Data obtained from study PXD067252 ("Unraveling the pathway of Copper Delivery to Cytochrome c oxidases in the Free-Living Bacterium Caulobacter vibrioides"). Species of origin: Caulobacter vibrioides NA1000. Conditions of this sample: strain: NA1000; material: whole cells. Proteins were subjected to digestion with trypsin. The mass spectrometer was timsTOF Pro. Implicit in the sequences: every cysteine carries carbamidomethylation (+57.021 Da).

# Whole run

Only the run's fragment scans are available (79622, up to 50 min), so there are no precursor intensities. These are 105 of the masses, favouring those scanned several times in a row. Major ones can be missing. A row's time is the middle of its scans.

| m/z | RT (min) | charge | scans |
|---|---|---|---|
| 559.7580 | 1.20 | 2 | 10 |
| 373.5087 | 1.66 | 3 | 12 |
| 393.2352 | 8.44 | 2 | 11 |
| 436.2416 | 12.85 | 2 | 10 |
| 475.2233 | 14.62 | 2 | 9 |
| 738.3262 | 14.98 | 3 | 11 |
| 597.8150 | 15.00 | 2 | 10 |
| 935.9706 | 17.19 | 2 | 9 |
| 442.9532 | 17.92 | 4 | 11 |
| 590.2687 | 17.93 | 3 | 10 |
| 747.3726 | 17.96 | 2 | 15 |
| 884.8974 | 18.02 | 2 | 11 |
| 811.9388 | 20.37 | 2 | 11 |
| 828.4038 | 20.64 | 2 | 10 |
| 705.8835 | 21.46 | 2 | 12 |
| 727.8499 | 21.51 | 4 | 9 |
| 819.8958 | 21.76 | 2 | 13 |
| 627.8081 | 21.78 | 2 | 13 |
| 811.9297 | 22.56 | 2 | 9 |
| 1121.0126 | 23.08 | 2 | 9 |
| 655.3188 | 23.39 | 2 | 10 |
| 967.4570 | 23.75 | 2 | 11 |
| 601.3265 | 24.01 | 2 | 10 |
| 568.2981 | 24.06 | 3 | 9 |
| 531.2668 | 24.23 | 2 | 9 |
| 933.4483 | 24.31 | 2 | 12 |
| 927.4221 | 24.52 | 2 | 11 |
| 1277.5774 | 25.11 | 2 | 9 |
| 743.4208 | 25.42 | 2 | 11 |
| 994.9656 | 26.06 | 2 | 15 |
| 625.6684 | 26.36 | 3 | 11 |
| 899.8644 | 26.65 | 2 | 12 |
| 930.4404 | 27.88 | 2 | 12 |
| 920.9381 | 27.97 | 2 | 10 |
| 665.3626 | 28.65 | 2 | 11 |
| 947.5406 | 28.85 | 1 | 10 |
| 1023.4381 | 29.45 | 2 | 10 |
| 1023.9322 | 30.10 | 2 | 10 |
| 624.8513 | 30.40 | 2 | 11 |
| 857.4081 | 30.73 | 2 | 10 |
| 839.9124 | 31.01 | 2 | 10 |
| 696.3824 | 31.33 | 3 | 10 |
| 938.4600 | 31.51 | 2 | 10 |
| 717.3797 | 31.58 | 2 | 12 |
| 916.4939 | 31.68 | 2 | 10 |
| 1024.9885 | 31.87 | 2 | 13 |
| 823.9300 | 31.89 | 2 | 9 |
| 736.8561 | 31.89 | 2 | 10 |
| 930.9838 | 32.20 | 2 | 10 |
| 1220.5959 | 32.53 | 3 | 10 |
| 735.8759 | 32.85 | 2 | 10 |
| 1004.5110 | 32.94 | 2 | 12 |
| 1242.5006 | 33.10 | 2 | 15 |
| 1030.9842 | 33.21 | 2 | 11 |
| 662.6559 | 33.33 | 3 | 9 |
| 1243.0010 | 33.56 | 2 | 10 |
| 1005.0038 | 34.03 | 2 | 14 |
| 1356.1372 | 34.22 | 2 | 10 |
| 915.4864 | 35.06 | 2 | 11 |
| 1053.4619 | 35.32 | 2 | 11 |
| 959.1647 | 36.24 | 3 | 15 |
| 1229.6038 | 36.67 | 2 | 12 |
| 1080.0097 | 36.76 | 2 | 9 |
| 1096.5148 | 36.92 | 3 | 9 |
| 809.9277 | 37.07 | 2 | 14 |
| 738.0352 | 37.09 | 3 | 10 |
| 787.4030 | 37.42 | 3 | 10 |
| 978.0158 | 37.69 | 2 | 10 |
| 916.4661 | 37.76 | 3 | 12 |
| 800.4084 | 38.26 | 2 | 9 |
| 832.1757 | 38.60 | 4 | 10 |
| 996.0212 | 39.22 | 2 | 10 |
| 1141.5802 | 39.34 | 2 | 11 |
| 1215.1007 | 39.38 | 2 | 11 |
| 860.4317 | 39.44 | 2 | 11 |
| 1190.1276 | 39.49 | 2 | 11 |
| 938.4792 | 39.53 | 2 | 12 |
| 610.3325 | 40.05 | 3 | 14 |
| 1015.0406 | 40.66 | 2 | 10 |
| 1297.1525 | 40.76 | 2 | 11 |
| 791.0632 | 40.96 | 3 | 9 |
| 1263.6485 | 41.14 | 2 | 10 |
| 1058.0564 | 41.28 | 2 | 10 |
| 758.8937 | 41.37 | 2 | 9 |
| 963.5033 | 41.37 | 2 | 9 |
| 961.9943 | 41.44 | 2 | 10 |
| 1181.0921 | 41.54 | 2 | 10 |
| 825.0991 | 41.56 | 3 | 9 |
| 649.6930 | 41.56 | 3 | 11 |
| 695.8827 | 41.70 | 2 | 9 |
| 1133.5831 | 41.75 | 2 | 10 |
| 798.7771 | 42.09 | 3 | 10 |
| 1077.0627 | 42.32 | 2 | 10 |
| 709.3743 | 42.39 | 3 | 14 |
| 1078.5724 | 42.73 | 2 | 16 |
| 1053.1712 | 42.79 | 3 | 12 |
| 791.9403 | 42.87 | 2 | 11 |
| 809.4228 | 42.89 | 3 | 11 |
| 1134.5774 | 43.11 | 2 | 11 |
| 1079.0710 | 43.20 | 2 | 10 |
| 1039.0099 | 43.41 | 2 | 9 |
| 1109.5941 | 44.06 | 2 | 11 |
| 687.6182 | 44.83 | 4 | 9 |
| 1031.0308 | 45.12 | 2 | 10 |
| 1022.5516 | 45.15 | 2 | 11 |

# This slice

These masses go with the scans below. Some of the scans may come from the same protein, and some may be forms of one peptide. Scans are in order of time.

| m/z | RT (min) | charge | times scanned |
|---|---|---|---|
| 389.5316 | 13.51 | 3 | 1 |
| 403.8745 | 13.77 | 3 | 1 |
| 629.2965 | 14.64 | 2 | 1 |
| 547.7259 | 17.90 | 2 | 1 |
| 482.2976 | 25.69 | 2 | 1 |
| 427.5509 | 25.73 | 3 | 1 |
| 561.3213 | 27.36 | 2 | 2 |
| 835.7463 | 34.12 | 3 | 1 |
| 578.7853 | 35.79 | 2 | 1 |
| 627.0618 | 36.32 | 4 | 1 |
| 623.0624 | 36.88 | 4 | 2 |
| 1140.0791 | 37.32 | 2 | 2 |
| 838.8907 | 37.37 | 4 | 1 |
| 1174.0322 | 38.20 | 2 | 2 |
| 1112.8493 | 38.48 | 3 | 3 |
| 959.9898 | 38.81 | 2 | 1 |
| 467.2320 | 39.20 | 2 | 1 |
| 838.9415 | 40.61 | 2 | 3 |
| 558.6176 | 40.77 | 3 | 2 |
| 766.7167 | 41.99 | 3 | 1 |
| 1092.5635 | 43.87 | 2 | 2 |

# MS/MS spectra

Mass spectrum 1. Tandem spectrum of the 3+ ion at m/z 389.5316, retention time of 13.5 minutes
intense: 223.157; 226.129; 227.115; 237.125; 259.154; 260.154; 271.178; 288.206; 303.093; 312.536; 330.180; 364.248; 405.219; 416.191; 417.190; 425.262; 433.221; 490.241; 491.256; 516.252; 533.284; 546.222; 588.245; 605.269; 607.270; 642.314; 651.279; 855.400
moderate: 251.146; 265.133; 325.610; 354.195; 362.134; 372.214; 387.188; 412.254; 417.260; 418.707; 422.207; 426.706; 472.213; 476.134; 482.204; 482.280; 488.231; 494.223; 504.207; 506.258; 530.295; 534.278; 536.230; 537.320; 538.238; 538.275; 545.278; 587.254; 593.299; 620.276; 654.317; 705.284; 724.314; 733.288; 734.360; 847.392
First choice: RFEGDHHLR - 0.95
From: FAD-dependent dehydrogenase (CCNA_01490, A0A0H3C7H0)
Ion assignments:
605.269,b5
588.245,b5-NH3
288.206,y2
416.191,b3-NH3
490.241,b4
405.219,a3
433.221,b3
425.262,y3
271.178,y2-NH3
724.314,b6-H2O
488.231,b8-NH3++
587.254,b5-H2O
734.360,y6

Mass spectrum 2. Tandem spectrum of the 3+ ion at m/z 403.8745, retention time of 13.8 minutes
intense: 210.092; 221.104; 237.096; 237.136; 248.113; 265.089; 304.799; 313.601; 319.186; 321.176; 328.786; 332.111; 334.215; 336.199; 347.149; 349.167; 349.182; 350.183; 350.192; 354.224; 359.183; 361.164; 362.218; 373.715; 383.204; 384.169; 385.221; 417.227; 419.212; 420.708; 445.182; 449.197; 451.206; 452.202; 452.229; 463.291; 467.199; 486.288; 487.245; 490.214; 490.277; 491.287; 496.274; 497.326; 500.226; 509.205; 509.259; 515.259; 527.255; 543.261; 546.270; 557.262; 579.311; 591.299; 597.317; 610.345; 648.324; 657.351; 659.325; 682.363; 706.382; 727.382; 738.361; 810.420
First choice: HVVM[+15.9949]ALGHSSR - 0.95
From: FAD-dependent dehydrogenase (CCNA_01490, A0A0H3C7H0)
Ion assignments:
810.420,y8-CH4SO
543.261,y5
336.199,b3
727.382,y7
237.136,b2
487.245,y9++
349.182,y3
490.277,b5-CH4SO

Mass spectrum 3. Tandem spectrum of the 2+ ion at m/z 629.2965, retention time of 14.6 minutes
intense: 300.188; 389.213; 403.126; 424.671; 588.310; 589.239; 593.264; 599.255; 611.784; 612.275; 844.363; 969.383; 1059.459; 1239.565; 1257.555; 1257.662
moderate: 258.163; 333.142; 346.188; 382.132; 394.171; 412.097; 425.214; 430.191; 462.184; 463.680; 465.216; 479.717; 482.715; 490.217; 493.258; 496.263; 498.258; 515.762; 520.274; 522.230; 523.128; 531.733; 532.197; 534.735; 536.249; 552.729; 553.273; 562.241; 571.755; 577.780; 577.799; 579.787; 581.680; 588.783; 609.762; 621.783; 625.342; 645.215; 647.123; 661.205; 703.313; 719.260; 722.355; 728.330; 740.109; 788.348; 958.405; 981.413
First choice: VVTNGM[+15.9949]SQYSR - 0.99
From: FAD-dependent dehydrogenase (CCNA_01490, A0A0H3C7H0)
Ion assignments:
1059.459,y9
844.363,y7
300.188,b3
425.214,y3
553.273,y4
958.405,y8
394.171,y6++
536.249,y4-NH3

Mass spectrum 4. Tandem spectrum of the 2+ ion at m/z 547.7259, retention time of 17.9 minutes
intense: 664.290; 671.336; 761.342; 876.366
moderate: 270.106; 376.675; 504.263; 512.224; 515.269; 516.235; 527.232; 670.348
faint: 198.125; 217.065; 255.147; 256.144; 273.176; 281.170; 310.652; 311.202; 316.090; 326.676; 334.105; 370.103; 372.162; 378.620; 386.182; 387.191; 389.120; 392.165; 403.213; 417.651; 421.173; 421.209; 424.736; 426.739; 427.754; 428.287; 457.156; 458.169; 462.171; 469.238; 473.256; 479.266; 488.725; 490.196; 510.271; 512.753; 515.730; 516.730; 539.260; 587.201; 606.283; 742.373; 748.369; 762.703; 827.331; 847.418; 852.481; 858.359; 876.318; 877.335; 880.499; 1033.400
First choice: AM[+15.9949]DPCTMPR - 0.99
From: Xaa-pro aminopeptidase (CCNA_01593, A0A0H3C8H0)
Ion assignments:
761.342,y6
664.290,y5
876.366,y7
504.263,y4
270.106,b3-CH4SO
403.213,y3
858.359,y7-H2O
255.147,y2-NH3
316.090,b3-H2O
334.105,b3
386.182,y3-NH3

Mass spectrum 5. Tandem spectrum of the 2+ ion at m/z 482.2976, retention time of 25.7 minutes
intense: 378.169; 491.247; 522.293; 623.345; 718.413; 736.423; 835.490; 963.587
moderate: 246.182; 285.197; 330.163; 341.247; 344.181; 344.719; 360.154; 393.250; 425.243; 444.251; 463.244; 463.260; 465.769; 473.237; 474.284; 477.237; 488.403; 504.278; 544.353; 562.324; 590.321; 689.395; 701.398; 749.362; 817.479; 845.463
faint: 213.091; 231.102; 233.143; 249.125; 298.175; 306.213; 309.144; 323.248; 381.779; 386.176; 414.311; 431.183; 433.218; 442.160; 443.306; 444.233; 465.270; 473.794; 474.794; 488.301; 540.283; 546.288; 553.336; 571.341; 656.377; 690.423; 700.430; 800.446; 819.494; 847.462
First choice: KVLTEFVK - 0.99
From: FAD-dependent dehydrogenase (CCNA_01490, A0A0H3C7H0)
Ion assignments:
736.423,y6
835.490,y7
963.587,precursor
718.413,b6
623.345,y5
491.247,internal LTEF
522.293,y4
378.169,internal TEF
817.479,b7
393.250,y3
246.182,y2
477.237,internal TEFV
360.154,internal TEF-H2O
344.181,internal LTE
504.278,y4-H2O
690.423,a6
571.341,b5
800.446,b7-NH3
323.248,b3-H2O
553.336,b5-H2O

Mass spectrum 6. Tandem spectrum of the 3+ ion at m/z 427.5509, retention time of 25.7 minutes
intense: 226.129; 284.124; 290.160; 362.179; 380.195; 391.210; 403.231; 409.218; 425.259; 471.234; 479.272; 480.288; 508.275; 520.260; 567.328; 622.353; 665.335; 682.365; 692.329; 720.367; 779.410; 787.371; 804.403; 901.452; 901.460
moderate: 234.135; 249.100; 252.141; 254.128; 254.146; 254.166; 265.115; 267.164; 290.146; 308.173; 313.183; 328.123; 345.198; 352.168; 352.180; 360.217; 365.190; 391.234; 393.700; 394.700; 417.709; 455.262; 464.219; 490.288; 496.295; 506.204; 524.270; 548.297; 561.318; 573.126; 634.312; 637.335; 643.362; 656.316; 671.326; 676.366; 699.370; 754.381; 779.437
First choice: IEHPQSWIDR - 0.98
From: FAD-dependent dehydrogenase (CCNA_01490, A0A0H3C7H0)
Ion assignments:
403.231,y3
380.195,b3
901.452,y7
804.403,y6
787.371,y6-NH3
362.179,b3-H2O
692.329,b6
290.146,y2
393.700,y6-H2O++

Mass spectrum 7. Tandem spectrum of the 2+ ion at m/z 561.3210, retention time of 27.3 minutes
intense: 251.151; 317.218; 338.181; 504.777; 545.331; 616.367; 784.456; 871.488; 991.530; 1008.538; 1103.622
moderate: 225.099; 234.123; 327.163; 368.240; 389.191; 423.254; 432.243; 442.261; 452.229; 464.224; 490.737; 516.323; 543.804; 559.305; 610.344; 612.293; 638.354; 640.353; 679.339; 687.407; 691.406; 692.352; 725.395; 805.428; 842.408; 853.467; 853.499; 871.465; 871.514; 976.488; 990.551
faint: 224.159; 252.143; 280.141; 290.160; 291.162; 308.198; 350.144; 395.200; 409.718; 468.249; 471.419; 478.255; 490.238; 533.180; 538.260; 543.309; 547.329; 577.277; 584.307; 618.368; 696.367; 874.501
First choice: LHSPAALDGLK - 0.99
From: Xaa-pro aminopeptidase (CCNA_01593, A0A0H3C8H0)
Ion assignments:
784.456,y8
871.488,y9
251.151,b2
504.777,y10++
338.181,b3
1008.538,y10
616.367,y6
317.218,y3
545.331,y5
991.530,y10-NH3
225.099,internal HS
990.551,y10-H2O
432.243,y4
853.467,y9-H2O
805.428,b8
687.407,y7
559.305,b6-H2O

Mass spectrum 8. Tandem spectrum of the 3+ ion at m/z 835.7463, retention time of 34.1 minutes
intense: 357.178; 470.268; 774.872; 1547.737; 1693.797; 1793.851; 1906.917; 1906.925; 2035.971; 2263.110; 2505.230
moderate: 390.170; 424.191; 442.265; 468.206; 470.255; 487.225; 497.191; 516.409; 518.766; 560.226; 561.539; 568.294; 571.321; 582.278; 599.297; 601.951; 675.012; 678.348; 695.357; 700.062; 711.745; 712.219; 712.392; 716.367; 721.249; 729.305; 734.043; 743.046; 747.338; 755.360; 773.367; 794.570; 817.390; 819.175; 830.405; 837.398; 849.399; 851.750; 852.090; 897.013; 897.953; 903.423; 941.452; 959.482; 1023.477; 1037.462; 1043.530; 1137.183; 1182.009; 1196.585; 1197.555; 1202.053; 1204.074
First choice: IENLEIVM[+15.9949]PAEDVPGGERPMHR - 0.90
From: Xaa-pro aminopeptidase (CCNA_01593, A0A0H3C8H0)
Ion assignments:
2505.230,precursor
1793.851,y16
2035.971,y18
1547.737,y14
2263.110,y20
1906.925,y17
357.178,b3
568.294,y10++
712.392,b6
442.265,a4
470.255,b4
695.357,b6-NH3
582.278,b5-NH3
518.766,y9++
941.452,b8-NH3
599.297,b5
1023.477,b19-NH3++
1196.585,y21++

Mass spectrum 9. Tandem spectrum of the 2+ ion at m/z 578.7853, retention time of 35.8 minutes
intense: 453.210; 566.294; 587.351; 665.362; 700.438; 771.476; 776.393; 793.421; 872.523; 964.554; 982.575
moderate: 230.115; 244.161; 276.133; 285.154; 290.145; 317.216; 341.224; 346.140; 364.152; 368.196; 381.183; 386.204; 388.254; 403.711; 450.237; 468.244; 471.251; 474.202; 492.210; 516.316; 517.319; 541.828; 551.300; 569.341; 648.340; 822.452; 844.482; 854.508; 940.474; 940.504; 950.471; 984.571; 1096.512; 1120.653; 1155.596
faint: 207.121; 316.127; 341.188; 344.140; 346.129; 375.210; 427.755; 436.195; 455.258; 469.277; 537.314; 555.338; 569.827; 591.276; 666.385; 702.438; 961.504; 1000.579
First choice: DTFQVLYDR - 0.99
From: FAD-dependent dehydrogenase (CCNA_01490, A0A0H3C7H0)
Ion assignments:
665.362,y5
566.294,y4
793.421,y6
453.210,y3
776.393,y6-NH3
492.210,b4
276.133,internal FQ
290.145,y2
474.202,b4-H2O
346.140,b3-H2O
648.340,y5-NH3
364.152,b3
591.276,b5
Likely co-fragmented peptide: GVQTALAQALGK (2+), giving b3 285.154, y3 317.216, b4 386.204, y4 388.254, y5 516.316, y6 587.351, y7 700.438, y8 771.476, y9 872.523, y10 1000.579

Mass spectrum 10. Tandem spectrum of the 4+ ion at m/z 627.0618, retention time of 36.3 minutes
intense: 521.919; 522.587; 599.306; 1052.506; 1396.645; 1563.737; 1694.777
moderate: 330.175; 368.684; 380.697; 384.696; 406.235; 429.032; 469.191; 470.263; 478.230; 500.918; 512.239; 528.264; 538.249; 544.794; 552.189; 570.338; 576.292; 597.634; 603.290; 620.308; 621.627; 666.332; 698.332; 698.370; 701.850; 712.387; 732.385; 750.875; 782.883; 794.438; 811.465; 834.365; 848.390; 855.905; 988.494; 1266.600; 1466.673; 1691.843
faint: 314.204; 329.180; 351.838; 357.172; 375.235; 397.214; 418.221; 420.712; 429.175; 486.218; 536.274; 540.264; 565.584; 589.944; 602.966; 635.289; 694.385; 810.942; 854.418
Same neutral mass as scan 8, at another charge, but 2 min later. A modification may sit on another residue here, which would move the fragments between the two sites. Shared peaks include that scan's b3, b4, b5 and b6.
First choice: IENLEIVMPAEDVPGGERPM[+15.9949]HR - 0.99
From: Xaa-pro aminopeptidase (CCNA_01593, A0A0H3C8H0)
Ion assignments:
1563.737,y14
521.919,y14+++
1052.506,y9
1694.777,y15
599.306,b5
1266.600,y11
712.387,b6
576.292,y10++
811.465,b7
794.438,b7-NH3
1466.673,y13
666.332,y12-CH4SO++
698.332,y12++
470.263,b4
478.230,y8++
512.239,internal PAEDV
486.218,internal ENLE
694.385,b6-H2O
329.180,a3
357.172,b3

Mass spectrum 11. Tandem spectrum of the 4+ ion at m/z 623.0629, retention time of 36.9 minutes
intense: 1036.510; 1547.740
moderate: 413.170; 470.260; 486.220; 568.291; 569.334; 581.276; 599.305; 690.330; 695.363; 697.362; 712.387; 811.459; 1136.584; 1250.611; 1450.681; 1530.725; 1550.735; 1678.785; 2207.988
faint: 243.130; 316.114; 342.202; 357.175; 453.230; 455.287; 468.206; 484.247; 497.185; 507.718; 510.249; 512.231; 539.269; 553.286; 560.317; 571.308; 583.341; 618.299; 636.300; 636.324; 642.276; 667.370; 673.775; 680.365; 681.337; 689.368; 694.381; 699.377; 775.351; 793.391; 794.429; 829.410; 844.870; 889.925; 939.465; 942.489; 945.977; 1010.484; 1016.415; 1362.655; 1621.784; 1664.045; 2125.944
Against scan 8, the neutral mass is about 15.99 Da lighter. Recurring here: scan 8's b3, b4, b5, b6, y10++ and y14.
First choice: IENLEIVMPAEDVPGGERPMHR - 0.99
From: Xaa-pro aminopeptidase (CCNA_01593, A0A0H3C8H0)
Ion assignments:
1547.740,y14
1036.510,y9
712.387,b6
599.305,b5
1450.681,y13
1678.785,y15
568.291,y10++
1250.611,y11
470.260,b4
811.459,b7
486.220,internal ENLE
1530.725,y14-NH3
690.330,y12++
413.170,internal PAED
695.363,b6-NH3
942.489,b8
794.429,b7-NH3
357.175,b3
939.465,y8
243.130,b2
1010.484,y18++
571.308,a5
316.114,internal AED
694.381,b6-H2O
512.231,internal PAEDV
455.287,internal LEIV
510.249,y9-NH3++
342.202,internal EIV
453.230,b4-NH3
945.977,y17++

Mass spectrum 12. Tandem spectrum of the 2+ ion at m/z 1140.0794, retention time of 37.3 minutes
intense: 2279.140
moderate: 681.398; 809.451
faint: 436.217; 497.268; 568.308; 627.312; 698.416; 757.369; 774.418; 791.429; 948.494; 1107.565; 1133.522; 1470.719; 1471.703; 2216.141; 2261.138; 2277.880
First choice: APNTIALQPGM[+15.9949]IVSNEPGYYK - 0.90
From: Xaa-pro aminopeptidase (CCNA_01593, A0A0H3C8H0)
Ion assignments:
2279.140,precursor
809.451,b8
681.398,b7
627.312,y5
568.308,b6
791.429,b8-H2O
948.494,y17++
1470.719,y13
497.268,b5

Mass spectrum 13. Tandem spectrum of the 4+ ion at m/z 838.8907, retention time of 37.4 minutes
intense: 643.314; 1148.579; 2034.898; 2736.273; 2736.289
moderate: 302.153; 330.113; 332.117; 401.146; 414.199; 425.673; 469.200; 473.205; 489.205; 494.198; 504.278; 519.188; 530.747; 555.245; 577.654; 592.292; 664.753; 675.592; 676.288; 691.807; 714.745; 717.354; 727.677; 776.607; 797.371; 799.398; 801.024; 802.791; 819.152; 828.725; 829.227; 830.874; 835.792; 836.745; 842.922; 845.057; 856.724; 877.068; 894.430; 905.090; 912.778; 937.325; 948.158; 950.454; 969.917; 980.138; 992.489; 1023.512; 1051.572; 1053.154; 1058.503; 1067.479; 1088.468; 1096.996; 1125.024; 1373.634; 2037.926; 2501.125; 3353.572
First choice: QAM[+15.9949]AAQGLDGFLVPHEDEHQNEYLPAANDR - 0.60
From: Xaa-pro aminopeptidase (CCNA_01593, A0A0H3C8H0), if the peptide is right
Ion assignments:
2034.898,y17
643.314,y6
2736.273,y24
401.146,b4-NH3
912.778,y24+++
330.113,b3-NH3
1067.479,y18++
489.205,b5
414.199,internal QGLD
1088.468,b11-H2O

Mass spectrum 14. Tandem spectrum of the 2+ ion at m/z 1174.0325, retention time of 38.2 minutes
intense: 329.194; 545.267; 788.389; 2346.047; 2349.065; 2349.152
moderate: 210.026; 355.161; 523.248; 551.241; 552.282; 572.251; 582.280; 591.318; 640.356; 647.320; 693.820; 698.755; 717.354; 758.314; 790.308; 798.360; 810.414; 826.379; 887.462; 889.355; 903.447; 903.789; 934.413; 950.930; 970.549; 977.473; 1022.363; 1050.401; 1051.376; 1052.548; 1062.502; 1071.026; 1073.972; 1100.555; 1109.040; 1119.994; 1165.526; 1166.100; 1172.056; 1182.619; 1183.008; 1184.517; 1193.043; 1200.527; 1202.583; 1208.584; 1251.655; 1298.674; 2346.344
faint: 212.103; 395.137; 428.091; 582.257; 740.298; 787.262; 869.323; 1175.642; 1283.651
First choice: TVYSFCMCPGGTVVAATSEPGR - 0.90
From: FAD-dependent dehydrogenase (CCNA_01490, A0A0H3C7H0)
Ion assignments:
329.194,y3
545.267,y5
788.389,y8
887.462,y9
1298.674,y14
717.354,y7
1165.526,precursor-NH3++
889.355,b7
758.314,b6
1073.972,y20++
212.103,internal PGG
395.137,internal SFC
740.298,b6-H2O

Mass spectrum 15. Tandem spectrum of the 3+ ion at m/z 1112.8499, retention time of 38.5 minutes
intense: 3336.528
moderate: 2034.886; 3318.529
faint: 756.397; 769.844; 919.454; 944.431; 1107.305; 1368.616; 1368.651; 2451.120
First choice: QAMAAQGLDGFLVPHEDEHQNEYLPAANDR - 0.60
From: Xaa-pro aminopeptidase (CCNA_01593, A0A0H3C8H0), if the peptide is right
Ion assignments:
3336.528,precursor
2034.886,y17
756.397,y7
2451.120,y21
919.454,y8
769.844,y13-H2O++

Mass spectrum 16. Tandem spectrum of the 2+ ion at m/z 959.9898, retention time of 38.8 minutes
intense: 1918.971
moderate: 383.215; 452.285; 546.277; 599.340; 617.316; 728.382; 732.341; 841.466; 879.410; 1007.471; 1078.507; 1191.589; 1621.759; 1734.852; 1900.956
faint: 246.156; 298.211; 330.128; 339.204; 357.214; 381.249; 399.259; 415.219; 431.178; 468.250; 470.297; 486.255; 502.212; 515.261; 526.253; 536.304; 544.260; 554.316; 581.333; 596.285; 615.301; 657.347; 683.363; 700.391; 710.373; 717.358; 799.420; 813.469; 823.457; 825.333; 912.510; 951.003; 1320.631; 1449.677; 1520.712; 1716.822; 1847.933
First choice: ALLTAEEIAQFDAYHAR - 0.99
From: Xaa-pro aminopeptidase (CCNA_01593, A0A0H3C8H0)
Ion assignments:
1918.971,precursor
1078.507,y9
728.382,b7
1007.471,y8
879.410,y7
617.316,y5
1621.759,y14
732.341,y6
841.466,b8
1191.589,y10
599.340,b6
1734.852,y15
546.277,y4
452.285,b5-H2O
383.215,y3
399.259,b4
710.373,b7-H2O
1320.631,y11
470.297,b5
912.510,b9
1449.677,y12
1520.712,y13
581.333,b6-H2O
431.178,internal TAEE
298.211,b3
700.391,a7
246.156,y2
381.249,b4-H2O
415.219,internal LTAE
330.128,internal AEE
823.457,b8-H2O
813.469,a8
1716.822,y15-H2O
1847.933,y16

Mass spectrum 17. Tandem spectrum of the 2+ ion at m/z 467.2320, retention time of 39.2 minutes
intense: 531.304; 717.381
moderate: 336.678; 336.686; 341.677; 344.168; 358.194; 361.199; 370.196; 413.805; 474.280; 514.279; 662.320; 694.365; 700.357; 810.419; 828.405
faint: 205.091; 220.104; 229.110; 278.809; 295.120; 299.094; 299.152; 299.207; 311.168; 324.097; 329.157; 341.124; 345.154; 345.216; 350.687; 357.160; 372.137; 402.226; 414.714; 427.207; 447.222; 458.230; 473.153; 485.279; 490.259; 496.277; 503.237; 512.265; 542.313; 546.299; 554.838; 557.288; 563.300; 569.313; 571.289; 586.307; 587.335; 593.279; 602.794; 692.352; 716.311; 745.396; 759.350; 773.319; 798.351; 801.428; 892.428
First choice: DTWGLWR - 0.99
From: FAD-dependent dehydrogenase (CCNA_01490, A0A0H3C7H0)
Ion assignments:
531.304,y4
717.381,y5
474.280,y3
344.168,y2-NH3
514.279,y4-NH3
361.199,y2
700.357,y5-NH3
759.350,b6
458.230,precursor-H2O++
350.687,y5-NH3++
345.154,internal TWG

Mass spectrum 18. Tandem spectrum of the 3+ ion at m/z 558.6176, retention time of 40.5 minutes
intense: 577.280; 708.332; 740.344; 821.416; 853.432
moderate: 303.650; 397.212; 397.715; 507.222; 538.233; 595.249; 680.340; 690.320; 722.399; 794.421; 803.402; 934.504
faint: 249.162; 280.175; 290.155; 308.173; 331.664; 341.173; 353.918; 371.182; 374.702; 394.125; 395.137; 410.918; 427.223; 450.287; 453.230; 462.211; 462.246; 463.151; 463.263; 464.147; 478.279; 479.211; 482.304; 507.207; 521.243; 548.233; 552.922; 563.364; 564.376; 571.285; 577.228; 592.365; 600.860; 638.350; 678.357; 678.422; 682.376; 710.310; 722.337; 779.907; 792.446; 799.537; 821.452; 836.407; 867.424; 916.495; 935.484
First choice: no confident match

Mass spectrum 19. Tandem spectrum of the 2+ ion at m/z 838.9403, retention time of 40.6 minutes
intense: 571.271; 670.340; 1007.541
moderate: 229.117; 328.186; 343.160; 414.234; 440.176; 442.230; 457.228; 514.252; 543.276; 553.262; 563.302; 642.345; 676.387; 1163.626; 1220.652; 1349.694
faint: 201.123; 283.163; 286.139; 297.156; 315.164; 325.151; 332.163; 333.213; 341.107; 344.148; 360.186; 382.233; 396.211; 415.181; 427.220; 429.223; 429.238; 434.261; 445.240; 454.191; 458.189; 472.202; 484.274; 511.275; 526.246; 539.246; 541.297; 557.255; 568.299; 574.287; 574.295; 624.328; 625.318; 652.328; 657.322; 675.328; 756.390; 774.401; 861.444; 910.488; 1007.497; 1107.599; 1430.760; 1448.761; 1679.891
First choice: DLVEGGVPAYLETVSK - 0.99
From: Xaa-pro aminopeptidase (CCNA_01593, A0A0H3C8H0)
Ion assignments:
1007.541,y9
571.271,b6
670.340,b7
642.345,a7
1220.652,y12
328.186,b3
229.117,b2
1349.694,y13
457.228,b4
343.160,internal VEGG
676.387,y6
543.276,a6
1163.626,y11
514.252,b5
553.262,b6-H2O
563.302,y5
201.123,a2
652.328,b7-H2O
574.287,internal PAYLE
910.488,y8
434.261,y4
286.139,internal VEG
333.213,y3
1448.761,y14
332.163,internal PAY
1430.760,y14-H2O

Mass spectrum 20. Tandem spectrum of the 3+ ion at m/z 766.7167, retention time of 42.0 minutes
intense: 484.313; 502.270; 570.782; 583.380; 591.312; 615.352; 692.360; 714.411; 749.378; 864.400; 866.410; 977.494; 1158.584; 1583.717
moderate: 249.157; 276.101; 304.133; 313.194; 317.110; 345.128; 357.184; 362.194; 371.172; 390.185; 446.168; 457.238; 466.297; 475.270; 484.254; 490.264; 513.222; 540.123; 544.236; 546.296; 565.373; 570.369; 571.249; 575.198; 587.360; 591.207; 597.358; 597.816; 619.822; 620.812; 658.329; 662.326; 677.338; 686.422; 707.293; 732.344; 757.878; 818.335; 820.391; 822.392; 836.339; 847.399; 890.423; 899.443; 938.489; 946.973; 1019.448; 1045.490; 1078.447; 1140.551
First choice: MGSLLLVDSGGQYLDGTTDVTR - 0.99
From: Xaa-pro aminopeptidase (CCNA_01593, A0A0H3C8H0)
Ion assignments:
749.378,y7
864.400,y8
591.312,y5
615.352,b6
502.270,b5
977.494,y9
692.360,y6
1158.584,b12
570.782,y10++
714.411,b7
371.172,b4-H2O
484.254,b5-H2O
587.360,a6
317.110,internal DSGG
1140.551,y10
890.423,y17-NH3++
276.101,b3
490.264,y4
732.344,y7-NH3
946.973,y18-NH3++

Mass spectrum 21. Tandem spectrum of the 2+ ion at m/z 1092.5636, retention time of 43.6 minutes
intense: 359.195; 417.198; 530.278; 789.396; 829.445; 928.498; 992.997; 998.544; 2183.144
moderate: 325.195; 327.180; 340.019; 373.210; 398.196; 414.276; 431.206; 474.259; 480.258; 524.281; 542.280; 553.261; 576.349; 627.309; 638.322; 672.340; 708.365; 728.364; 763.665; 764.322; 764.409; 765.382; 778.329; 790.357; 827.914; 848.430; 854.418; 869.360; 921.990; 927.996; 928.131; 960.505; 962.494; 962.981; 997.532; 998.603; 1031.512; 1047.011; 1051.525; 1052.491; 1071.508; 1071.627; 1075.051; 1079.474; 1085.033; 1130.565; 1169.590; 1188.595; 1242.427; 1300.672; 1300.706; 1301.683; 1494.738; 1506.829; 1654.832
First choice: VTTDLPAWLGNQVSLETPDK - 0.90
From: Xaa-pro aminopeptidase (CCNA_01593, A0A0H3C8H0)
Ion assignments:
417.198,b4
530.278,b5
789.396,y7
359.195,y3
827.914,y15++
1654.832,y15
1130.565,y10
997.532,b9
1300.672,y12
1169.590,y11-H2O

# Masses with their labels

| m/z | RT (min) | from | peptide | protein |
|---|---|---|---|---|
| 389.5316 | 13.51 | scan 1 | RFEGDHHLR | FAD-dependent dehydrogenase (A0A0H3C7H0) |
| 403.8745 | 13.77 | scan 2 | HVVM[+15.9949]ALGHSSR | FAD-dependent dehydrogenase (A0A0H3C7H0) |
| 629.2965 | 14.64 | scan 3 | VVTNGM[+15.9949]SQYSR | FAD-dependent dehydrogenase (A0A0H3C7H0) |
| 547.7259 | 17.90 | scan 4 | AM[+15.9949]DPCTMPR | Xaa-pro aminopeptidase (A0A0H3C8H0) |
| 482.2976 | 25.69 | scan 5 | KVLTEFVK | FAD-dependent dehydrogenase (A0A0H3C7H0) |
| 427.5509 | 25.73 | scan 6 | IEHPQSWIDR | FAD-dependent dehydrogenase (A0A0H3C7H0) |
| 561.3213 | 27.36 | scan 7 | LHSPAALDGLK | Xaa-pro aminopeptidase (A0A0H3C8H0) |
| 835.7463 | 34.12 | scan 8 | IENLEIVM[+15.9949]PAEDVPGGERPMHR | Xaa-pro aminopeptidase (A0A0H3C8H0) |
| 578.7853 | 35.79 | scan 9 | DTFQVLYDR | FAD-dependent dehydrogenase (A0A0H3C7H0) |
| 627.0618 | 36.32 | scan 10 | IENLEIVMPAEDVPGGERPM[+15.9949]HR | Xaa-pro aminopeptidase (A0A0H3C8H0) |
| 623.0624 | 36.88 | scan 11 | IENLEIVMPAEDVPGGERPMHR | Xaa-pro aminopeptidase (A0A0H3C8H0) |
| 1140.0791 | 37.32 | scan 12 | APNTIALQPGM[+15.9949]IVSNEPGYYK | Xaa-pro aminopeptidase (A0A0H3C8H0) |
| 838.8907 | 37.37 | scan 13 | QAM[+15.9949]AAQGLDGFLVPHEDEHQNEYLPAANDR (uncertain) | Xaa-pro aminopeptidase (A0A0H3C8H0), if the peptide is right |
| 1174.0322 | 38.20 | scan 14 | TVYSFCMCPGGTVVAATSEPGR | FAD-dependent dehydrogenase (A0A0H3C7H0) |
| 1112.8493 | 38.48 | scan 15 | QAMAAQGLDGFLVPHEDEHQNEYLPAANDR (uncertain) | Xaa-pro aminopeptidase (A0A0H3C8H0), if the peptide is right |
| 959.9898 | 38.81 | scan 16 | ALLTAEEIAQFDAYHAR | Xaa-pro aminopeptidase (A0A0H3C8H0) |
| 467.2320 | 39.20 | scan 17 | DTWGLWR | FAD-dependent dehydrogenase (A0A0H3C7H0) |
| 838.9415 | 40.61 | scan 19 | DLVEGGVPAYLETVSK | Xaa-pro aminopeptidase (A0A0H3C8H0) |
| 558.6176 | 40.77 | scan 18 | unknown | - |
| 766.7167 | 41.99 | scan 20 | MGSLLLVDSGGQYLDGTTDVTR | Xaa-pro aminopeptidase (A0A0H3C8H0) |
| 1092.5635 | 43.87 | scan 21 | VTTDLPAWLGNQVSLETPDK | Xaa-pro aminopeptidase (A0A0H3C8H0) |

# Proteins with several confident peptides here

- Scans 1, 2, 3, 5, 6, 9, 14 and 17: 8 peptides of FAD-dependent dehydrogenase (CCNA_01490, A0A0H3C7H0). These scans cover residues 70-78, 138-144, 182-189, 263-282, 297-306 and 334-366 of its 546 residues.
- Scans 4, 7, 8, 10, 11, 12, 16, 19, 20 and 21: 8 peptides of Xaa-pro aminopeptidase (CCNA_01593, A0A0H3C8H0). These scans cover residues 98-113, 123-133, 244-263, 301-309, 398-419, 497-517, 525-546 and 563-579 of its 603 residues. Scans 13 and 15 may belong here too.